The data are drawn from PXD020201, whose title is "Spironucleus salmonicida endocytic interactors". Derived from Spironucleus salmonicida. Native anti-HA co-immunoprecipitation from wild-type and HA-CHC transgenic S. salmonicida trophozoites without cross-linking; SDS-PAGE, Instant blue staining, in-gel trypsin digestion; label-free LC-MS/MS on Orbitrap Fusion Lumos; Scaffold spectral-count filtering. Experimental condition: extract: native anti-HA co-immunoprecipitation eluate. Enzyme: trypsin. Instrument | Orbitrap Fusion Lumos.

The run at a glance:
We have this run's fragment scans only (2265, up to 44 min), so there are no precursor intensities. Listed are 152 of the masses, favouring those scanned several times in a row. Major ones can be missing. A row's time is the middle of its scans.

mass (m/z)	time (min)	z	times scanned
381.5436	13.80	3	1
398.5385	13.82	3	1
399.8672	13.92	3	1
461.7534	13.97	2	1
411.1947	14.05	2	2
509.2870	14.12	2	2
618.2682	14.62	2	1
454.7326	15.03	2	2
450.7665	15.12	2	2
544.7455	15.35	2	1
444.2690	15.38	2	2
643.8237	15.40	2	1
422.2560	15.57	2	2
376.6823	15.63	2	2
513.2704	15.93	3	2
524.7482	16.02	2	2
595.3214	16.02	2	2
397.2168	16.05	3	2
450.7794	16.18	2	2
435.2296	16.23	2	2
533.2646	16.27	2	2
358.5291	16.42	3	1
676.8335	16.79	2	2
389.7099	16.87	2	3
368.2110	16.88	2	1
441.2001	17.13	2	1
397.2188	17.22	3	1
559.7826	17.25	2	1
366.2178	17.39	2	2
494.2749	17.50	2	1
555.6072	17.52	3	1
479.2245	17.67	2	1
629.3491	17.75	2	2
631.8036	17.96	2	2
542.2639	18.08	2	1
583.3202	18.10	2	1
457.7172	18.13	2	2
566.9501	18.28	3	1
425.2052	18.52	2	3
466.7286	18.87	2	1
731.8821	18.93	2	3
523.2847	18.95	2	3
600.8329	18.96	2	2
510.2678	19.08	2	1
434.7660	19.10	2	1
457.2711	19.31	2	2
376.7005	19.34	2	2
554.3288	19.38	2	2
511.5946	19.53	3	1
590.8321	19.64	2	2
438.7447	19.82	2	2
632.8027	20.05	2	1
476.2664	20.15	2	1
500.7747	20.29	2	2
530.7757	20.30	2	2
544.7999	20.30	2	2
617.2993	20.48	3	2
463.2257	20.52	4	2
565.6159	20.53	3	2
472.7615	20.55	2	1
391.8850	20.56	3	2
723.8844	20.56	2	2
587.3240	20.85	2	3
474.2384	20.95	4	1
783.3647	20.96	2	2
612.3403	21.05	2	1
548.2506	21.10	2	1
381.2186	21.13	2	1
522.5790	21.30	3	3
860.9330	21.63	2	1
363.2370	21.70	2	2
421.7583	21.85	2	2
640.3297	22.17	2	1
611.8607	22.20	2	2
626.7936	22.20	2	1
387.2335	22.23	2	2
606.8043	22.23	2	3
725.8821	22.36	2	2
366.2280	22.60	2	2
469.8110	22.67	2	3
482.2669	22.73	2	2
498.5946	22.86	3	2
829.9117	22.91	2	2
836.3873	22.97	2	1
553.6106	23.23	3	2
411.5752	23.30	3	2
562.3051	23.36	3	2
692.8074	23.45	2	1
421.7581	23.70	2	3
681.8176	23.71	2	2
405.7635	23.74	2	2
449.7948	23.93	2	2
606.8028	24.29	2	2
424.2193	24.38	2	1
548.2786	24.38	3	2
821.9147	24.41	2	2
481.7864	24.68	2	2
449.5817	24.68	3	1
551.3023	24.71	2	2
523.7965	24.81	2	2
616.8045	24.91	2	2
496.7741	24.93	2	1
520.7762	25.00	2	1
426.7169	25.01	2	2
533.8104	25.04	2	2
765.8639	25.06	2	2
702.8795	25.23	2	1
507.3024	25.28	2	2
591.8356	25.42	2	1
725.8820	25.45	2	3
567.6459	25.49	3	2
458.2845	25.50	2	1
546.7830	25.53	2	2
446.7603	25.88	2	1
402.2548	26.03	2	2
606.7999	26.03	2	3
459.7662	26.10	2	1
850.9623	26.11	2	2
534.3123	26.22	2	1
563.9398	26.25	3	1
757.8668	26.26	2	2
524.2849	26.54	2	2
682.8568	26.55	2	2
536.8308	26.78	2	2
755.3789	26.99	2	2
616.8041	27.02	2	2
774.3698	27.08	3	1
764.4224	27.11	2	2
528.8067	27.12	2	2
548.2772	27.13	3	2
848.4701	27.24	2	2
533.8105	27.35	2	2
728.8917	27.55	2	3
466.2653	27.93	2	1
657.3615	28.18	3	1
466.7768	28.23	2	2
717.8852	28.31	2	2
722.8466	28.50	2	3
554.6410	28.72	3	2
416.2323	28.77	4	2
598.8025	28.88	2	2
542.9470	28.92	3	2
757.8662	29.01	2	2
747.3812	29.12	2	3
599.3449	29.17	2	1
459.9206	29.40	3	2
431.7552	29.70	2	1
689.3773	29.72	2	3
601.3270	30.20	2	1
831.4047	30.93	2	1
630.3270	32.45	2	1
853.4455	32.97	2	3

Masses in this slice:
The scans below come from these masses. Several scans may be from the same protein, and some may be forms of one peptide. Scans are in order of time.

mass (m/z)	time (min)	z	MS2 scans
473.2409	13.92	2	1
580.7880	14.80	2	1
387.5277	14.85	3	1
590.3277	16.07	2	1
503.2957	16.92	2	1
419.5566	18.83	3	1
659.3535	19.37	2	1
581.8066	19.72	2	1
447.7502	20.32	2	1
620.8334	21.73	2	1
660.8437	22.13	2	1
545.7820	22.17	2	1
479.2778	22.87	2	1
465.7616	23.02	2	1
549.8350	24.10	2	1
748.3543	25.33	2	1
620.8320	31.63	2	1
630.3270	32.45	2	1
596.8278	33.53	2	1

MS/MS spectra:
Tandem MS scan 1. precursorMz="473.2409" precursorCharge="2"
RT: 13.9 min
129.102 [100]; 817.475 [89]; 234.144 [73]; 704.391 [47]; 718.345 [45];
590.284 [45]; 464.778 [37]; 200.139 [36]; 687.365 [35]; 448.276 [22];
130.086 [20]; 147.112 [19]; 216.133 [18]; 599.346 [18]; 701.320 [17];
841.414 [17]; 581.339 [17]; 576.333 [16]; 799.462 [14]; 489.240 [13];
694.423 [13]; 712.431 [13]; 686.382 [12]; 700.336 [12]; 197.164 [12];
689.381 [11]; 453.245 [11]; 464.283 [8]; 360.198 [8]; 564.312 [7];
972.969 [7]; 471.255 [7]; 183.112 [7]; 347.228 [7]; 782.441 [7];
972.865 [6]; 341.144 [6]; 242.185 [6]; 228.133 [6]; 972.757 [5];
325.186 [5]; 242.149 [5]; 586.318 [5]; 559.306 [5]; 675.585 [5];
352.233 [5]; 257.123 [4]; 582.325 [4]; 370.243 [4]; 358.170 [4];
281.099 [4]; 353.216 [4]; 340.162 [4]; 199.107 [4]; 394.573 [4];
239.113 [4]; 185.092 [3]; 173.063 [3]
Fragment matches: y3 +ANR (360.20); y4 +E (489.24); y5 +T (590.28); y6 +Q (718.35); b2 +NL (228.13); y6-H2O (700.34); y6-NH3 (701.32); a2 (200.14)
Hits:
#1 NLQTEANR	0.80
Protein: HECT domain-containing protein (SS50377_20383, A0A9P8LZF7), if the peptide is right
Further peaks fit a co-eluting peptide: KLQQTISK (2+, m/z 473.29): y1 (147.11); y2 (234.14); b2 (242.19); y3 (347.23); b3 (370.24); y4 (448.28); y5 (576.33); b5 (599.35); y6 (704.39); b6 (712.43); b7 (799.46); y7 (817.48)

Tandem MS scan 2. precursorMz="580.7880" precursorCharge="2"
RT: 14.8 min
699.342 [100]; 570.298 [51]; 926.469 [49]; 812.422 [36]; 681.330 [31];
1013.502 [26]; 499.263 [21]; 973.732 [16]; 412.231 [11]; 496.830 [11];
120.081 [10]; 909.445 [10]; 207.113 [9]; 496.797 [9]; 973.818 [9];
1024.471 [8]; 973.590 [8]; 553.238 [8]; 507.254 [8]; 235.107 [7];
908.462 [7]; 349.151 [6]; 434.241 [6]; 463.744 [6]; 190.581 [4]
Fragment matches: y3 +HQK (412.23); y4 +S (499.26); y5 +A (570.30); y6 +E (699.34); y7 +I (812.42); y8 +N (926.47); y9 +S (1013.50); y9^2 (507.25); b2 +FS (235.11); b3 +N (349.15); y6-H2O (681.33); y8-H2O (908.46); y8-NH3 (909.45); a2 (207.11); F immonium (120.08)
Hits:
#1 FSNIEASHQK	0.99
Protein: HECT domain-containing protein (SS50377_20383, A0A9P8LZF7)

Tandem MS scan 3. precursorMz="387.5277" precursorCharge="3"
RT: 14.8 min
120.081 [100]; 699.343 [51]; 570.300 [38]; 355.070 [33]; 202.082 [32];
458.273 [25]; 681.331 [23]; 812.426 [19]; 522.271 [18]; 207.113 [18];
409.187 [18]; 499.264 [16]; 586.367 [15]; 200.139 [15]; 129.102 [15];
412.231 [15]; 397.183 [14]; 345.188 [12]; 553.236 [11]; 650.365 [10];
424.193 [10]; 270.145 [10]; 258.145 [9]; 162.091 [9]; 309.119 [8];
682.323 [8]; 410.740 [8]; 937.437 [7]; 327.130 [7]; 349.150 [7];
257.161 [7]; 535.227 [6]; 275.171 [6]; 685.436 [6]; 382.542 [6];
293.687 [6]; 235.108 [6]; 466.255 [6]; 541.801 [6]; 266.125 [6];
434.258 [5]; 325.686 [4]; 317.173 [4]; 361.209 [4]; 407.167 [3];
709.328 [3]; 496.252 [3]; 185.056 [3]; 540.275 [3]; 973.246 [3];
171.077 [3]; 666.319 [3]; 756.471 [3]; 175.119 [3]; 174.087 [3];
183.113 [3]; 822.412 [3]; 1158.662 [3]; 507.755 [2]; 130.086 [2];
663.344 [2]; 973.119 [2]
Same neutral mass as scan 2, at another charge and at about the same time. Recurring here: scan 2's b2, b3, y3, y4, y5, y6 and y7.
Fragment matches: y2 +QK (275.17); y3 +H (412.23); y4 +S (499.26); y5 +A (570.30); y6 +E (699.34); y7 +I (812.43); b2 +FS (235.11); b3 +N (349.15); y1-H2O (129.10); y1-NH3 (130.09); y2-H2O (257.16); y2-NH3 (258.15); y6-H2O (681.33); a2 (207.11); internal SN-CO (174.09); internal SN (202.08); internal HQ (266.13); internal ASHQ (424.19); F immonium (120.08)
Hits:
#1 FSNIEASHQK	0.99
Protein: HECT domain-containing protein (SS50377_20383, A0A9P8LZF7)

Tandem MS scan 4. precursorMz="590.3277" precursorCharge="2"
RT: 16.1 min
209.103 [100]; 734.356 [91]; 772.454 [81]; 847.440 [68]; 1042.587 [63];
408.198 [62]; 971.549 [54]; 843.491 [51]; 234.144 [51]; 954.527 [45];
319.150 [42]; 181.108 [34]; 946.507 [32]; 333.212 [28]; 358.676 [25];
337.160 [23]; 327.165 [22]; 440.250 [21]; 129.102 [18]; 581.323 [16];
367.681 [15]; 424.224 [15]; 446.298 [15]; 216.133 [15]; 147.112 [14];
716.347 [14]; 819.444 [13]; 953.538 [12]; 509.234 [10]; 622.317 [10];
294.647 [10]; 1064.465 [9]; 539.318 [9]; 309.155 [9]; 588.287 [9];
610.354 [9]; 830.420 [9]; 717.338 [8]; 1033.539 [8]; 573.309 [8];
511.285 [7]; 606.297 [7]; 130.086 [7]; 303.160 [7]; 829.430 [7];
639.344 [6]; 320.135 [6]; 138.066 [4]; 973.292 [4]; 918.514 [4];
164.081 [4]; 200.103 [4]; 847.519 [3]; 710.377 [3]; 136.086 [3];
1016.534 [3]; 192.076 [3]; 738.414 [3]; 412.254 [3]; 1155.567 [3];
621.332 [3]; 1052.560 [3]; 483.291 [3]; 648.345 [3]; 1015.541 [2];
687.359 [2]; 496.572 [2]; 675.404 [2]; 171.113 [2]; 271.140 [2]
Fragment matches: y1 +K (147.11); y2 +S (234.14); y3 +V (333.21); y4 +I (446.30); y6 +TQ (675.40); y7 +P (772.45); y8 +A (843.49); y9 +Q (971.55); y10 +A (1042.59); b2 +HA (209.10); b3 +Q (337.16); b4 +A (408.20); b6 +PT (606.30); b7 +Q (734.36); b7^2 (367.68); b8 +I (847.44); b8^2 (424.22); b9 +V (946.51); b10 +S (1033.54); y1-H2O (129.10); y1-NH3 (130.09); y2-H2O (216.13); y9-H2O (953.54); y9-NH3 (954.53); b3-H2O (319.15); b3-NH3 (320.14); b6-H2O (588.29); b6-H2O^2 (294.65); b7-H2O (716.35); b7-H2O^2 (358.68); b8-H2O (829.43); b8-NH3 (830.42); a2 (181.11); a8 (819.44); a9 (918.51); prec-H2O^2 (581.32); internal AQ (200.10); internal AQA (271.14); internal PTQ-H2O (309.16); internal PTQ (327.17); internal PTQI (440.25); internal PTQIV (539.32)
Hits:
#1 HAQAPTQIVSK	0.99
Protein: HECT domain-containing protein (SS50377_20383, A0A9P8LZF7)

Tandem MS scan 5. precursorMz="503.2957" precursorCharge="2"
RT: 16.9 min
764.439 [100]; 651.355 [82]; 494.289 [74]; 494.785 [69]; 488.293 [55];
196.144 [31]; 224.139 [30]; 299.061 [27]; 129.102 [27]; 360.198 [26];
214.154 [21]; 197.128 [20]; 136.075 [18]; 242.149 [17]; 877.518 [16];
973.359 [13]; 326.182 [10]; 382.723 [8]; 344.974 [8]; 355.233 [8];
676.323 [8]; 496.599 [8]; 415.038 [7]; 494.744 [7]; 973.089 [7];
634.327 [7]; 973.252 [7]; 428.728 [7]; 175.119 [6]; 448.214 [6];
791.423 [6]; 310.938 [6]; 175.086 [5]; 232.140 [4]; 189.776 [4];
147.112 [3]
Fragment matches: y1 +R (175.12); y2 +G (232.14); y3 +Q (360.20); y4 +K (488.29); y5 +Y (651.36); y5^2 (326.18); y6 +L (764.44); y6^2 (382.72); y7 +L (877.52); b2 +QL (242.15); b3 +L (355.23); y5-NH3 (634.33); b2-H2O (224.14); a2 (214.15); prec-H2O^2 (494.29); prec-NH3^2 (494.79); Y immonium (136.08)
Hits:
#1 QLLYKQGR	0.99
Protein: HECT domain-containing protein (SS50377_20383, A0A9P8LZF7)

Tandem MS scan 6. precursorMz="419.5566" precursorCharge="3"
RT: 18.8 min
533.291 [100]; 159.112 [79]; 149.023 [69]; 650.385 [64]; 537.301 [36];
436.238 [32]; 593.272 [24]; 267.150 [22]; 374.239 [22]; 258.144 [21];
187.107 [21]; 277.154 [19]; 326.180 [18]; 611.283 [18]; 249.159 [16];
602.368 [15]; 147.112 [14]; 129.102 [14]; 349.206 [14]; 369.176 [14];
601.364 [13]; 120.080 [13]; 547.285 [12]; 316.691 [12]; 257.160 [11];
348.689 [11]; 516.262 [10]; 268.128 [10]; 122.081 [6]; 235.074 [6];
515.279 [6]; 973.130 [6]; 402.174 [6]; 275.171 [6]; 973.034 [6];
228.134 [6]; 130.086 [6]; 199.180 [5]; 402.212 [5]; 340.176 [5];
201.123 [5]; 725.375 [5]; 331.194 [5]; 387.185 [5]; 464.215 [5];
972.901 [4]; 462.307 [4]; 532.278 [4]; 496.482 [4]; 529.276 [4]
Fragment matches: y1 +K (147.11); y3 +TT (349.21); y4 +S (436.24); y5 +P (533.29); y5^2 (267.15); b2 +SM(ox) (235.07); b4 +KT (464.22); b5 +F (611.28); y1-H2O (129.10); y1-NH3 (130.09); y3-H2O (331.19); y5-H2O (515.28); y5-NH3 (516.26); y5-H2O^2 (258.14); b5-CH4SO (547.29); b5-H2O (593.27); b7-H2O^2 (402.21); internal PSTT (387.19); F immonium (120.08)
Hits:
#1 SM(ox)KTFIPSTTK	0.99
Protein: HECT domain-containing protein (SS50377_20383, A0A9P8LZF7)

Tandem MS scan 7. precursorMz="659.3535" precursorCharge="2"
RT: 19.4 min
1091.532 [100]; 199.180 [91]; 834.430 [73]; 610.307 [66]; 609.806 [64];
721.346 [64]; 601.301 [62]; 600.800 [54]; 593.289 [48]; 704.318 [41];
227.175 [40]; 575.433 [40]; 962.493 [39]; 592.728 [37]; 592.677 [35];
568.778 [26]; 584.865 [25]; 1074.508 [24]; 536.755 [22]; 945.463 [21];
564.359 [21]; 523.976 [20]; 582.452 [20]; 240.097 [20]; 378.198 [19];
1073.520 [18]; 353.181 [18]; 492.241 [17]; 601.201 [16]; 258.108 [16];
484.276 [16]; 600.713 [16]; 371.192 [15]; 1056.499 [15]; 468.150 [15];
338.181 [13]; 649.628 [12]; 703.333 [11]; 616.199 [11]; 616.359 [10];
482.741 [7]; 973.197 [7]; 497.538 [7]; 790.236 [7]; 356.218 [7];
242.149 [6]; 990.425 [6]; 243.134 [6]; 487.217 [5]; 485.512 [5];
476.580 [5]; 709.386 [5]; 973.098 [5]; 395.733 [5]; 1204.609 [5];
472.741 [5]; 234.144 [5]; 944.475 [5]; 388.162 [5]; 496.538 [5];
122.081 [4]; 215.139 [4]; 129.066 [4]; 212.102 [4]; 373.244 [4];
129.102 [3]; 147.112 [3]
Fragment matches: y1 +K (147.11); y2 +S (234.14); y4 +SG (378.20); y5 +N (492.24); y6 +T (593.29); y7 +Q (721.35); y8 +L (834.43); y9 +Q (962.49); y10 +E (1091.53); y11 +I (1204.61); b2 +LI (227.18); b3 +E (356.22); b4 +Q (484.28); y1-H2O (129.10); y7-H2O (703.33); y7-NH3 (704.32); y9-H2O (944.48); y9-NH3 (945.46); y9-H2O^2 (472.74); y10-H2O (1073.52); y10-NH3 (1074.51); a2 (199.18); internal IE-CO (215.14); internal EQ-H2O (240.10); internal QL (242.15); internal IE (243.13); internal EQ (258.11); internal IEQ-H2O (353.18); internal IEQ (371.19)
Hits:
#1 LIEQLQTNSGSK	0.99
Protein: HECT domain-containing protein (SS50377_20383, A0A9P8LZF7)

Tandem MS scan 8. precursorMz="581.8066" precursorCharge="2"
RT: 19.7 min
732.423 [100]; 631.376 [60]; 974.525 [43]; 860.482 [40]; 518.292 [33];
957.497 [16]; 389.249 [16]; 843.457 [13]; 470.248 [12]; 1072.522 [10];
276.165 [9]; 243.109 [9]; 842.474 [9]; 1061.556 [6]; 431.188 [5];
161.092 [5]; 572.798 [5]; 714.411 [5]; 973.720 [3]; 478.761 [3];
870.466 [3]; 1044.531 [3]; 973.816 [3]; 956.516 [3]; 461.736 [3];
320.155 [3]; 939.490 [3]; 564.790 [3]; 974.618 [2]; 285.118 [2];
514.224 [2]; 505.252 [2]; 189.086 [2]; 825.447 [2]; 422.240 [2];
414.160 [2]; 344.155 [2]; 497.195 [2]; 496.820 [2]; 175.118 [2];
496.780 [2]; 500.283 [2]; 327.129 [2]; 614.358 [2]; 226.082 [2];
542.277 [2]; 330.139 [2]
Fragment matches: y1 +R (175.12); y2 +T (276.17); y3 +L (389.25); y4 +E (518.29); y5 +L (631.38); y6 +T (732.42); y7 +Q (860.48); y8 +N (974.53); y9 +S (1061.56); b2 +TS (189.09); b4 +NQ (431.19); y4-H2O (500.28); y6-H2O (714.41); y7-H2O (842.47); y7-NH3 (843.46); y8-H2O (956.52); y8-NH3 (957.50); y8-H2O^2 (478.76); y9-NH3 (1044.53); b3-H2O (285.12); b4-NH3 (414.16); b5-H2O (514.22); a2 (161.09); prec-H2O^2 (572.80); internal NQ (243.11); internal SNQ (330.14); internal NQT (344.16)
Hits:
#1 TSNQTLELTR	0.99
Protein: HECT domain-containing protein (SS50377_20383, A0A9P8LZF7)

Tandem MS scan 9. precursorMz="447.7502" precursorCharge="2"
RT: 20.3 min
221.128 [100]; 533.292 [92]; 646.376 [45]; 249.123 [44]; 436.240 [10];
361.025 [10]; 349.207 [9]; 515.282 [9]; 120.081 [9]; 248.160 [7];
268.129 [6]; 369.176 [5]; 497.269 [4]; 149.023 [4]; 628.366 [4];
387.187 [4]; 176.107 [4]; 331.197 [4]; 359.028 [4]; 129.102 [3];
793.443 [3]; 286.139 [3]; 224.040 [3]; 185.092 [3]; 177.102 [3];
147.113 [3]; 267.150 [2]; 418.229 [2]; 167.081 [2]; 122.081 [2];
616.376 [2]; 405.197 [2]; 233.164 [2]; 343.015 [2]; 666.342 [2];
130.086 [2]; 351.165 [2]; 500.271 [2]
Compared with scan 6, this peptide measures about 362.16 Da lighter. Shared peaks include scan 6's y1, y3, y4, y5 and y5^2. Shifted by that mass: that scan's b5 to 249.12 (b2 here).
Fragment matches: y1 +K (147.11); y2 +T (248.16); y3 +T (349.21); y4 +S (436.24); y5 +P (533.29); y5^2 (267.15); y6 +I (646.38); y7 +F (793.44); b2 +TF (249.12); y1-H2O (129.10); y1-NH3 (130.09); y3-H2O (331.20); y4-H2O (418.23); y5-H2O (515.28); y6-H2O (628.37); a2 (221.13); internal PS-H2O (167.08); internal PS (185.09); internal PST-H2O (268.13); internal PST (286.14); internal PSTT (387.19); F immonium (120.08)
Hits:
#1 TFIPSTTK	0.99
Protein: HECT domain-containing protein (SS50377_20383, A0A9P8LZF7)

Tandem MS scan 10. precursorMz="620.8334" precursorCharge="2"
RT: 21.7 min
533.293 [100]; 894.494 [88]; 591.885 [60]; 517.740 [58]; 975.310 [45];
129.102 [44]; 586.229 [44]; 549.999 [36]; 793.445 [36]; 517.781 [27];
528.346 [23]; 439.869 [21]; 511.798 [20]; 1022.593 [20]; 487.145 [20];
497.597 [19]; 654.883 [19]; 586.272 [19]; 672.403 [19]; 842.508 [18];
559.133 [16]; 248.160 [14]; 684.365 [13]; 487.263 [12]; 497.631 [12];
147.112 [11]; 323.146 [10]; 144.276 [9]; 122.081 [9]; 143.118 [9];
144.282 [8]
Relative to scan 9, this peptide measures about 346.17 Da heavier. Recurring here: scan 9's y1, y2, y5 and y7.
Fragment matches: y1 +K (147.11); y2 +T (248.16); y5 +PST (533.29); y7 +FI (793.45); y8 +T (894.49); y9 +K (1022.59); y9^2 (511.80); y1-H2O (129.10)
Hits:
#1 SMKTFIPSTTK	0.99
Protein: HECT domain-containing protein (SS50377_20383, A0A9P8LZF7)

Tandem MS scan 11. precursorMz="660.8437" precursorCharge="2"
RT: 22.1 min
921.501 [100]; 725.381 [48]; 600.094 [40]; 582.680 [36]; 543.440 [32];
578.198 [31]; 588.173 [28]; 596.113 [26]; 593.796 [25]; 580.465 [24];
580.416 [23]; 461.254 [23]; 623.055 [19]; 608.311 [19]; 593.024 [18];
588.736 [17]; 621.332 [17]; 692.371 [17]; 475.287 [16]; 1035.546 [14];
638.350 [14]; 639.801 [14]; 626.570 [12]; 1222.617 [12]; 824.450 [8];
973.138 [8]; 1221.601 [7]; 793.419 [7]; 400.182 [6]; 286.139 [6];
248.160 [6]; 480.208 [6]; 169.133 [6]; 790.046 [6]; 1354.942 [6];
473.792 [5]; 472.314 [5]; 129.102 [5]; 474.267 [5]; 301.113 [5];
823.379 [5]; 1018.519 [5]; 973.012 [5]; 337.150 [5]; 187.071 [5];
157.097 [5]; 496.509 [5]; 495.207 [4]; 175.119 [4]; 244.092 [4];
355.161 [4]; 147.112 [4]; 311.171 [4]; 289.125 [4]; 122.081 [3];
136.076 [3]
Fragment matches: y1 +K (147.11); y2 +T (248.16); y4 +NL (475.29); y5 +Y (638.35); y6 +S (725.38); y7 +V (824.45); y8 +P (921.50); y8^2 (461.25); y9 +N (1035.55); y11 +GE (1221.60); b2 +VG (157.10); b3 +E (286.14); b4 +N (400.18); y9-NH3 (1018.52); b5-NH3 (480.21); a2 (129.10); internal GEN (301.11); internal NPV (311.17); Y immonium (136.08)
Hits:
#1 VGENPVSYNLTK	0.99
Protein: HECT domain-containing protein (SS50377_20383, A0A9P8LZF7)

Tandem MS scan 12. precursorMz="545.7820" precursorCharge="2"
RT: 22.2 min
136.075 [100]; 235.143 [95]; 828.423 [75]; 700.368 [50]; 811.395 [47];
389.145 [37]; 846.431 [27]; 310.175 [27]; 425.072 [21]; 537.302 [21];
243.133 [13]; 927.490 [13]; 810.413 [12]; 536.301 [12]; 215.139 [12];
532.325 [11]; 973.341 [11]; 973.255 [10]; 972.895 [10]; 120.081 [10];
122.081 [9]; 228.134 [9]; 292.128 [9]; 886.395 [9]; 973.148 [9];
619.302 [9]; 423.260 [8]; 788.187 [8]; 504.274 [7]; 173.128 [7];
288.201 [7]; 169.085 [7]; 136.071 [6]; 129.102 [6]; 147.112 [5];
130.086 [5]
Fragment matches: y1 +K (147.11); y2 +Y (310.18); y3 +L (423.26); y4 +N (537.30); y5 +Y (700.37); y6 +Q (828.42); y7 +V (927.49); y1-H2O (129.10); y1-NH3 (130.09); y6-NH3 (811.40); a2 (235.14); internal VQ (228.13); internal QY (292.13); Y immonium (136.08)
Hits:
#1 YVQYNLYK	0.99
Protein: HECT domain-containing protein (SS50377_20383, A0A9P8LZF7)

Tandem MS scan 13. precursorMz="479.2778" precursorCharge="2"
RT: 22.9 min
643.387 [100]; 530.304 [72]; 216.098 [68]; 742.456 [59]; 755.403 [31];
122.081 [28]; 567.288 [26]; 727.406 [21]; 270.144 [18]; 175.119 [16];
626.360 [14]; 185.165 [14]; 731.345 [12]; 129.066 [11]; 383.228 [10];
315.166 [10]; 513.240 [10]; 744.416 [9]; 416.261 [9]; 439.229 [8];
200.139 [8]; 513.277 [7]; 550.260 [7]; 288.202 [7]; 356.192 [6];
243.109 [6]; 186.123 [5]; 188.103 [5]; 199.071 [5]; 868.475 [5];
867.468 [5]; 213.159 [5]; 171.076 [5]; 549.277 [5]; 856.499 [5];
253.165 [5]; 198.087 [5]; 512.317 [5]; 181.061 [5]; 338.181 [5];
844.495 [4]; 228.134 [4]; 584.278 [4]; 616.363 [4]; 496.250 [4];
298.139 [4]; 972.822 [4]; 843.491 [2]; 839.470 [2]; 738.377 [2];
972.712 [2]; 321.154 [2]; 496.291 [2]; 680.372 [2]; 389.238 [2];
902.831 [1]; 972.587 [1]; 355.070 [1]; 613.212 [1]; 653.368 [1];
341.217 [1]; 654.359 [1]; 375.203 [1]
Fragment matches: y1 +R (175.12); y2 +L (288.20); y3 +Q (416.26); y4 +N (530.30); y5 +L (643.39); y6 +V (742.46); y7 +N (856.50); b2 +TN (216.10); b3 +V (315.17); y4-NH3 (513.28); y5-NH3 (626.36); y7-NH3 (839.47); b2-H2O (198.09); b2-NH3 (199.07); b3-NH3 (298.14); a2 (188.10); internal LN-CO (200.14); internal LN (228.13); internal NQ (243.11); internal LNQ (356.19)
Hits:
#1 TNVLNQLR	0.99
Protein: HECT domain-containing protein (SS50377_20383, A0A9P8LZF7)
Further peaks fit a co-eluting peptide: IVQNLLEK (2+, m/z 478.79): b2 (213.16); b3 (341.22); y3 (389.24); y5 (616.36); y7 (843.49)

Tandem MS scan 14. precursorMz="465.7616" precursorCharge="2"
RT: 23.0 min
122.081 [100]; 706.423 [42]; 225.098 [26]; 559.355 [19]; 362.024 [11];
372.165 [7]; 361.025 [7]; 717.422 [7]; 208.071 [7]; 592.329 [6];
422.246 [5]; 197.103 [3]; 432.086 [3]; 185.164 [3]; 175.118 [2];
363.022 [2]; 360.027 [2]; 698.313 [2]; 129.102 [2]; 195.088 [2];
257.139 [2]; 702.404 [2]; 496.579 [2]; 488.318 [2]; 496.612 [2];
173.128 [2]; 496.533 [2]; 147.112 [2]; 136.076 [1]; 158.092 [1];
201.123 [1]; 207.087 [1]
Fragment matches: y1 +R (175.12); y4 +ILS (488.32); y5 +A (559.36); y6 +F (706.42); y7^2 +H (422.25); b2 +SH (225.10); b3 +F (372.17); y1-NH3 (158.09); b2-H2O (207.09); a2 (197.10)
Hits:
#1 SHFAILSR	0.99
Protein: HECT domain-containing protein (SS50377_20383, A0A9P8LZF7)

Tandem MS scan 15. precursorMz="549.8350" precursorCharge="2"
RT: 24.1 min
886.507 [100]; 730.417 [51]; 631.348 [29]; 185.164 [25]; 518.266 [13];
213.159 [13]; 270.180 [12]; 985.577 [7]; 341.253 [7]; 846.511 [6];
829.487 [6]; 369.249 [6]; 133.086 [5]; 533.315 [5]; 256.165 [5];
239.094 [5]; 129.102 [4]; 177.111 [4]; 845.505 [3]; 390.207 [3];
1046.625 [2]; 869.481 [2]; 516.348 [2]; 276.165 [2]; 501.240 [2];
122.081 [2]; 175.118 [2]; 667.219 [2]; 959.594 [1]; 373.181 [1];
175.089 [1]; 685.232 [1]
Fragment matches: y1 +R (175.12); y2 +T (276.17); y3 +N (390.21); y4 +Q (518.27); y5 +L (631.35); y6 +V (730.42); y7 +V (829.49); y8 +G (886.51); y9 +V (985.58); b2 +LV (213.16); b3 +G (270.18); b4 +V (369.25); y3-NH3 (373.18); y4-NH3 (501.24); y8-NH3 (869.48); a2 (185.16); a4 (341.25); internal VGV (256.17)
Hits:
#1 LVGVVLQNTR	0.99
Protein: HECT domain-containing protein (SS50377_20383, A0A9P8LZF7)

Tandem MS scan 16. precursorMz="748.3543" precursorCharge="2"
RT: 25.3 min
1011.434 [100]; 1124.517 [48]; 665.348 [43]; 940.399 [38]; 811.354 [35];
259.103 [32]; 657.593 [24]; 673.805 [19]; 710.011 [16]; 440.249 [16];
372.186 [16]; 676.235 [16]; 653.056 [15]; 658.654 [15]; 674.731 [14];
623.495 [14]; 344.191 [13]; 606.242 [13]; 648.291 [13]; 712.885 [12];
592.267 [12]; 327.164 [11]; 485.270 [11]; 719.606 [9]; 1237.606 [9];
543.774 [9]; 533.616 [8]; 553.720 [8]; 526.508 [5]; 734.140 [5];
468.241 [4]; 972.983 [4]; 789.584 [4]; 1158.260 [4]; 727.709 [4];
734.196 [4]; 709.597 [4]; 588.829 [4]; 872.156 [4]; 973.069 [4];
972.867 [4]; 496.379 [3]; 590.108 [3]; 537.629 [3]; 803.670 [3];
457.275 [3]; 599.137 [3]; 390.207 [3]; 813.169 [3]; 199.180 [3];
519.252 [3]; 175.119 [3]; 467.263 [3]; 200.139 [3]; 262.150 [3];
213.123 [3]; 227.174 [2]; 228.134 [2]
Fragment matches: y1 +R (175.12); y2 +S (262.15); y3 +Q (390.21); y4 +E (519.25); y5 +E (648.29); y6 +Y (811.35); y7 +E (940.40); y8 +A (1011.43); y9 +L (1124.52); y10 +L (1237.61); b3 +SGN (259.10); b4 +L (372.19); b5 +L (485.27); b5-H2O (467.26); b5-NH3 (468.24); a4 (344.19); a5 (457.28); internal LL-CO (199.18); internal NL-CO (200.14); internal LL (227.17); internal NL (228.13)
Hits:
#1 SGNLLAEYEEQSR	0.99
Protein: HECT domain-containing protein (SS50377_20383, A0A9P8LZF7)

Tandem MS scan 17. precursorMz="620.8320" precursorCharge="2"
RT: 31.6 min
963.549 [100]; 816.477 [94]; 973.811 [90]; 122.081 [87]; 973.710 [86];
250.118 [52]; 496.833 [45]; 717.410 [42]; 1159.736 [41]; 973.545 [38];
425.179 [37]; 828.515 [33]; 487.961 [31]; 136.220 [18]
Fragment matches: y6 (717.41); y7 +V (816.48); y8 +F (963.55); b3 +NYF (425.18); a2 (250.12)
Hits:
#1 NYFVQILESK	0.90
Protein: HECT domain-containing protein (SS50377_20383, A0A9P8LZF7)

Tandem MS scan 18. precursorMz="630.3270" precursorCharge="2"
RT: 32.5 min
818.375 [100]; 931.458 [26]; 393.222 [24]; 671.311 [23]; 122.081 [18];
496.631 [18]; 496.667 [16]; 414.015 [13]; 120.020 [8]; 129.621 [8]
Fragment matches: y3 +FAR (393.22); y5 +YD (671.31); y6 +F (818.38); y7 +I (931.46)
Hits:
#1 QSLIFYDFAR	0.90
Protein: HECT domain-containing protein (SS50377_20383, A0A9P8LZF7)

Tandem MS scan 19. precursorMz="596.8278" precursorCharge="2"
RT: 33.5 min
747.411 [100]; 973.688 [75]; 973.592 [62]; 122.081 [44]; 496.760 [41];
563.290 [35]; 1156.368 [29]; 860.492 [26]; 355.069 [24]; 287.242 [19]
Fragment matches: y5 (563.29); y7 +AI (747.41); y8 +I (860.49)
Hits:
#1 GFQIAIPGFSR	0.90
Protein: HECT domain-containing protein (SS50377_20383, A0A9P8LZF7)

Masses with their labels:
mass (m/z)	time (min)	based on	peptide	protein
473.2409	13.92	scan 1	NLQTEANR (uncertain)	HECT domain-containing protein (A0A9P8LZF7), if the peptide is right
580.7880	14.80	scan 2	FSNIEASHQK	HECT domain-containing protein (A0A9P8LZF7)
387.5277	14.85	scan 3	FSNIEASHQK	HECT domain-containing protein (A0A9P8LZF7)
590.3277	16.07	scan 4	HAQAPTQIVSK	HECT domain-containing protein (A0A9P8LZF7)
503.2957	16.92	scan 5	QLLYKQGR	HECT domain-containing protein (A0A9P8LZF7)
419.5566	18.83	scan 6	SM(ox)KTFIPSTTK	HECT domain-containing protein (A0A9P8LZF7)
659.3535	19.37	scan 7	LIEQLQTNSGSK	HECT domain-containing protein (A0A9P8LZF7)
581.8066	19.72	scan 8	TSNQTLELTR	HECT domain-containing protein (A0A9P8LZF7)
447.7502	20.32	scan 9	TFIPSTTK	HECT domain-containing protein (A0A9P8LZF7)
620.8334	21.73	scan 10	SMKTFIPSTTK	HECT domain-containing protein (A0A9P8LZF7)
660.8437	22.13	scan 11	VGENPVSYNLTK	HECT domain-containing protein (A0A9P8LZF7)
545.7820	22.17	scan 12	YVQYNLYK	HECT domain-containing protein (A0A9P8LZF7)
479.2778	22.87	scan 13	TNVLNQLR	HECT domain-containing protein (A0A9P8LZF7)
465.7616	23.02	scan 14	SHFAILSR	HECT domain-containing protein (A0A9P8LZF7)
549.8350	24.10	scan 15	LVGVVLQNTR	HECT domain-containing protein (A0A9P8LZF7)
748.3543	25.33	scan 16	SGNLLAEYEEQSR	HECT domain-containing protein (A0A9P8LZF7)
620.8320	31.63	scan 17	NYFVQILESK	HECT domain-containing protein (A0A9P8LZF7)
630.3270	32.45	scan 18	QSLIFYDFAR	HECT domain-containing protein (A0A9P8LZF7)
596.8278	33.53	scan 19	GFQIAIPGFSR	HECT domain-containing protein (A0A9P8LZF7)

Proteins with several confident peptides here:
- Scans 2, 3, 4, 5, 6, 7, 8, 9, 10, 11, 12, 13, 14, 15, 16, 17, 18 and 19: 16 peptides of HECT domain-containing protein (SS50377_20383, A0A9P8LZF7). These scans cover residues 104-114, 154-163, 207-218, 275-290, 306-316, 392-401, 441-452, 586-593, 674-683, 685-697, 869-878, 906-916, 927-934 and 960-969 of its 1121 residues. Scan 1 may belong here too.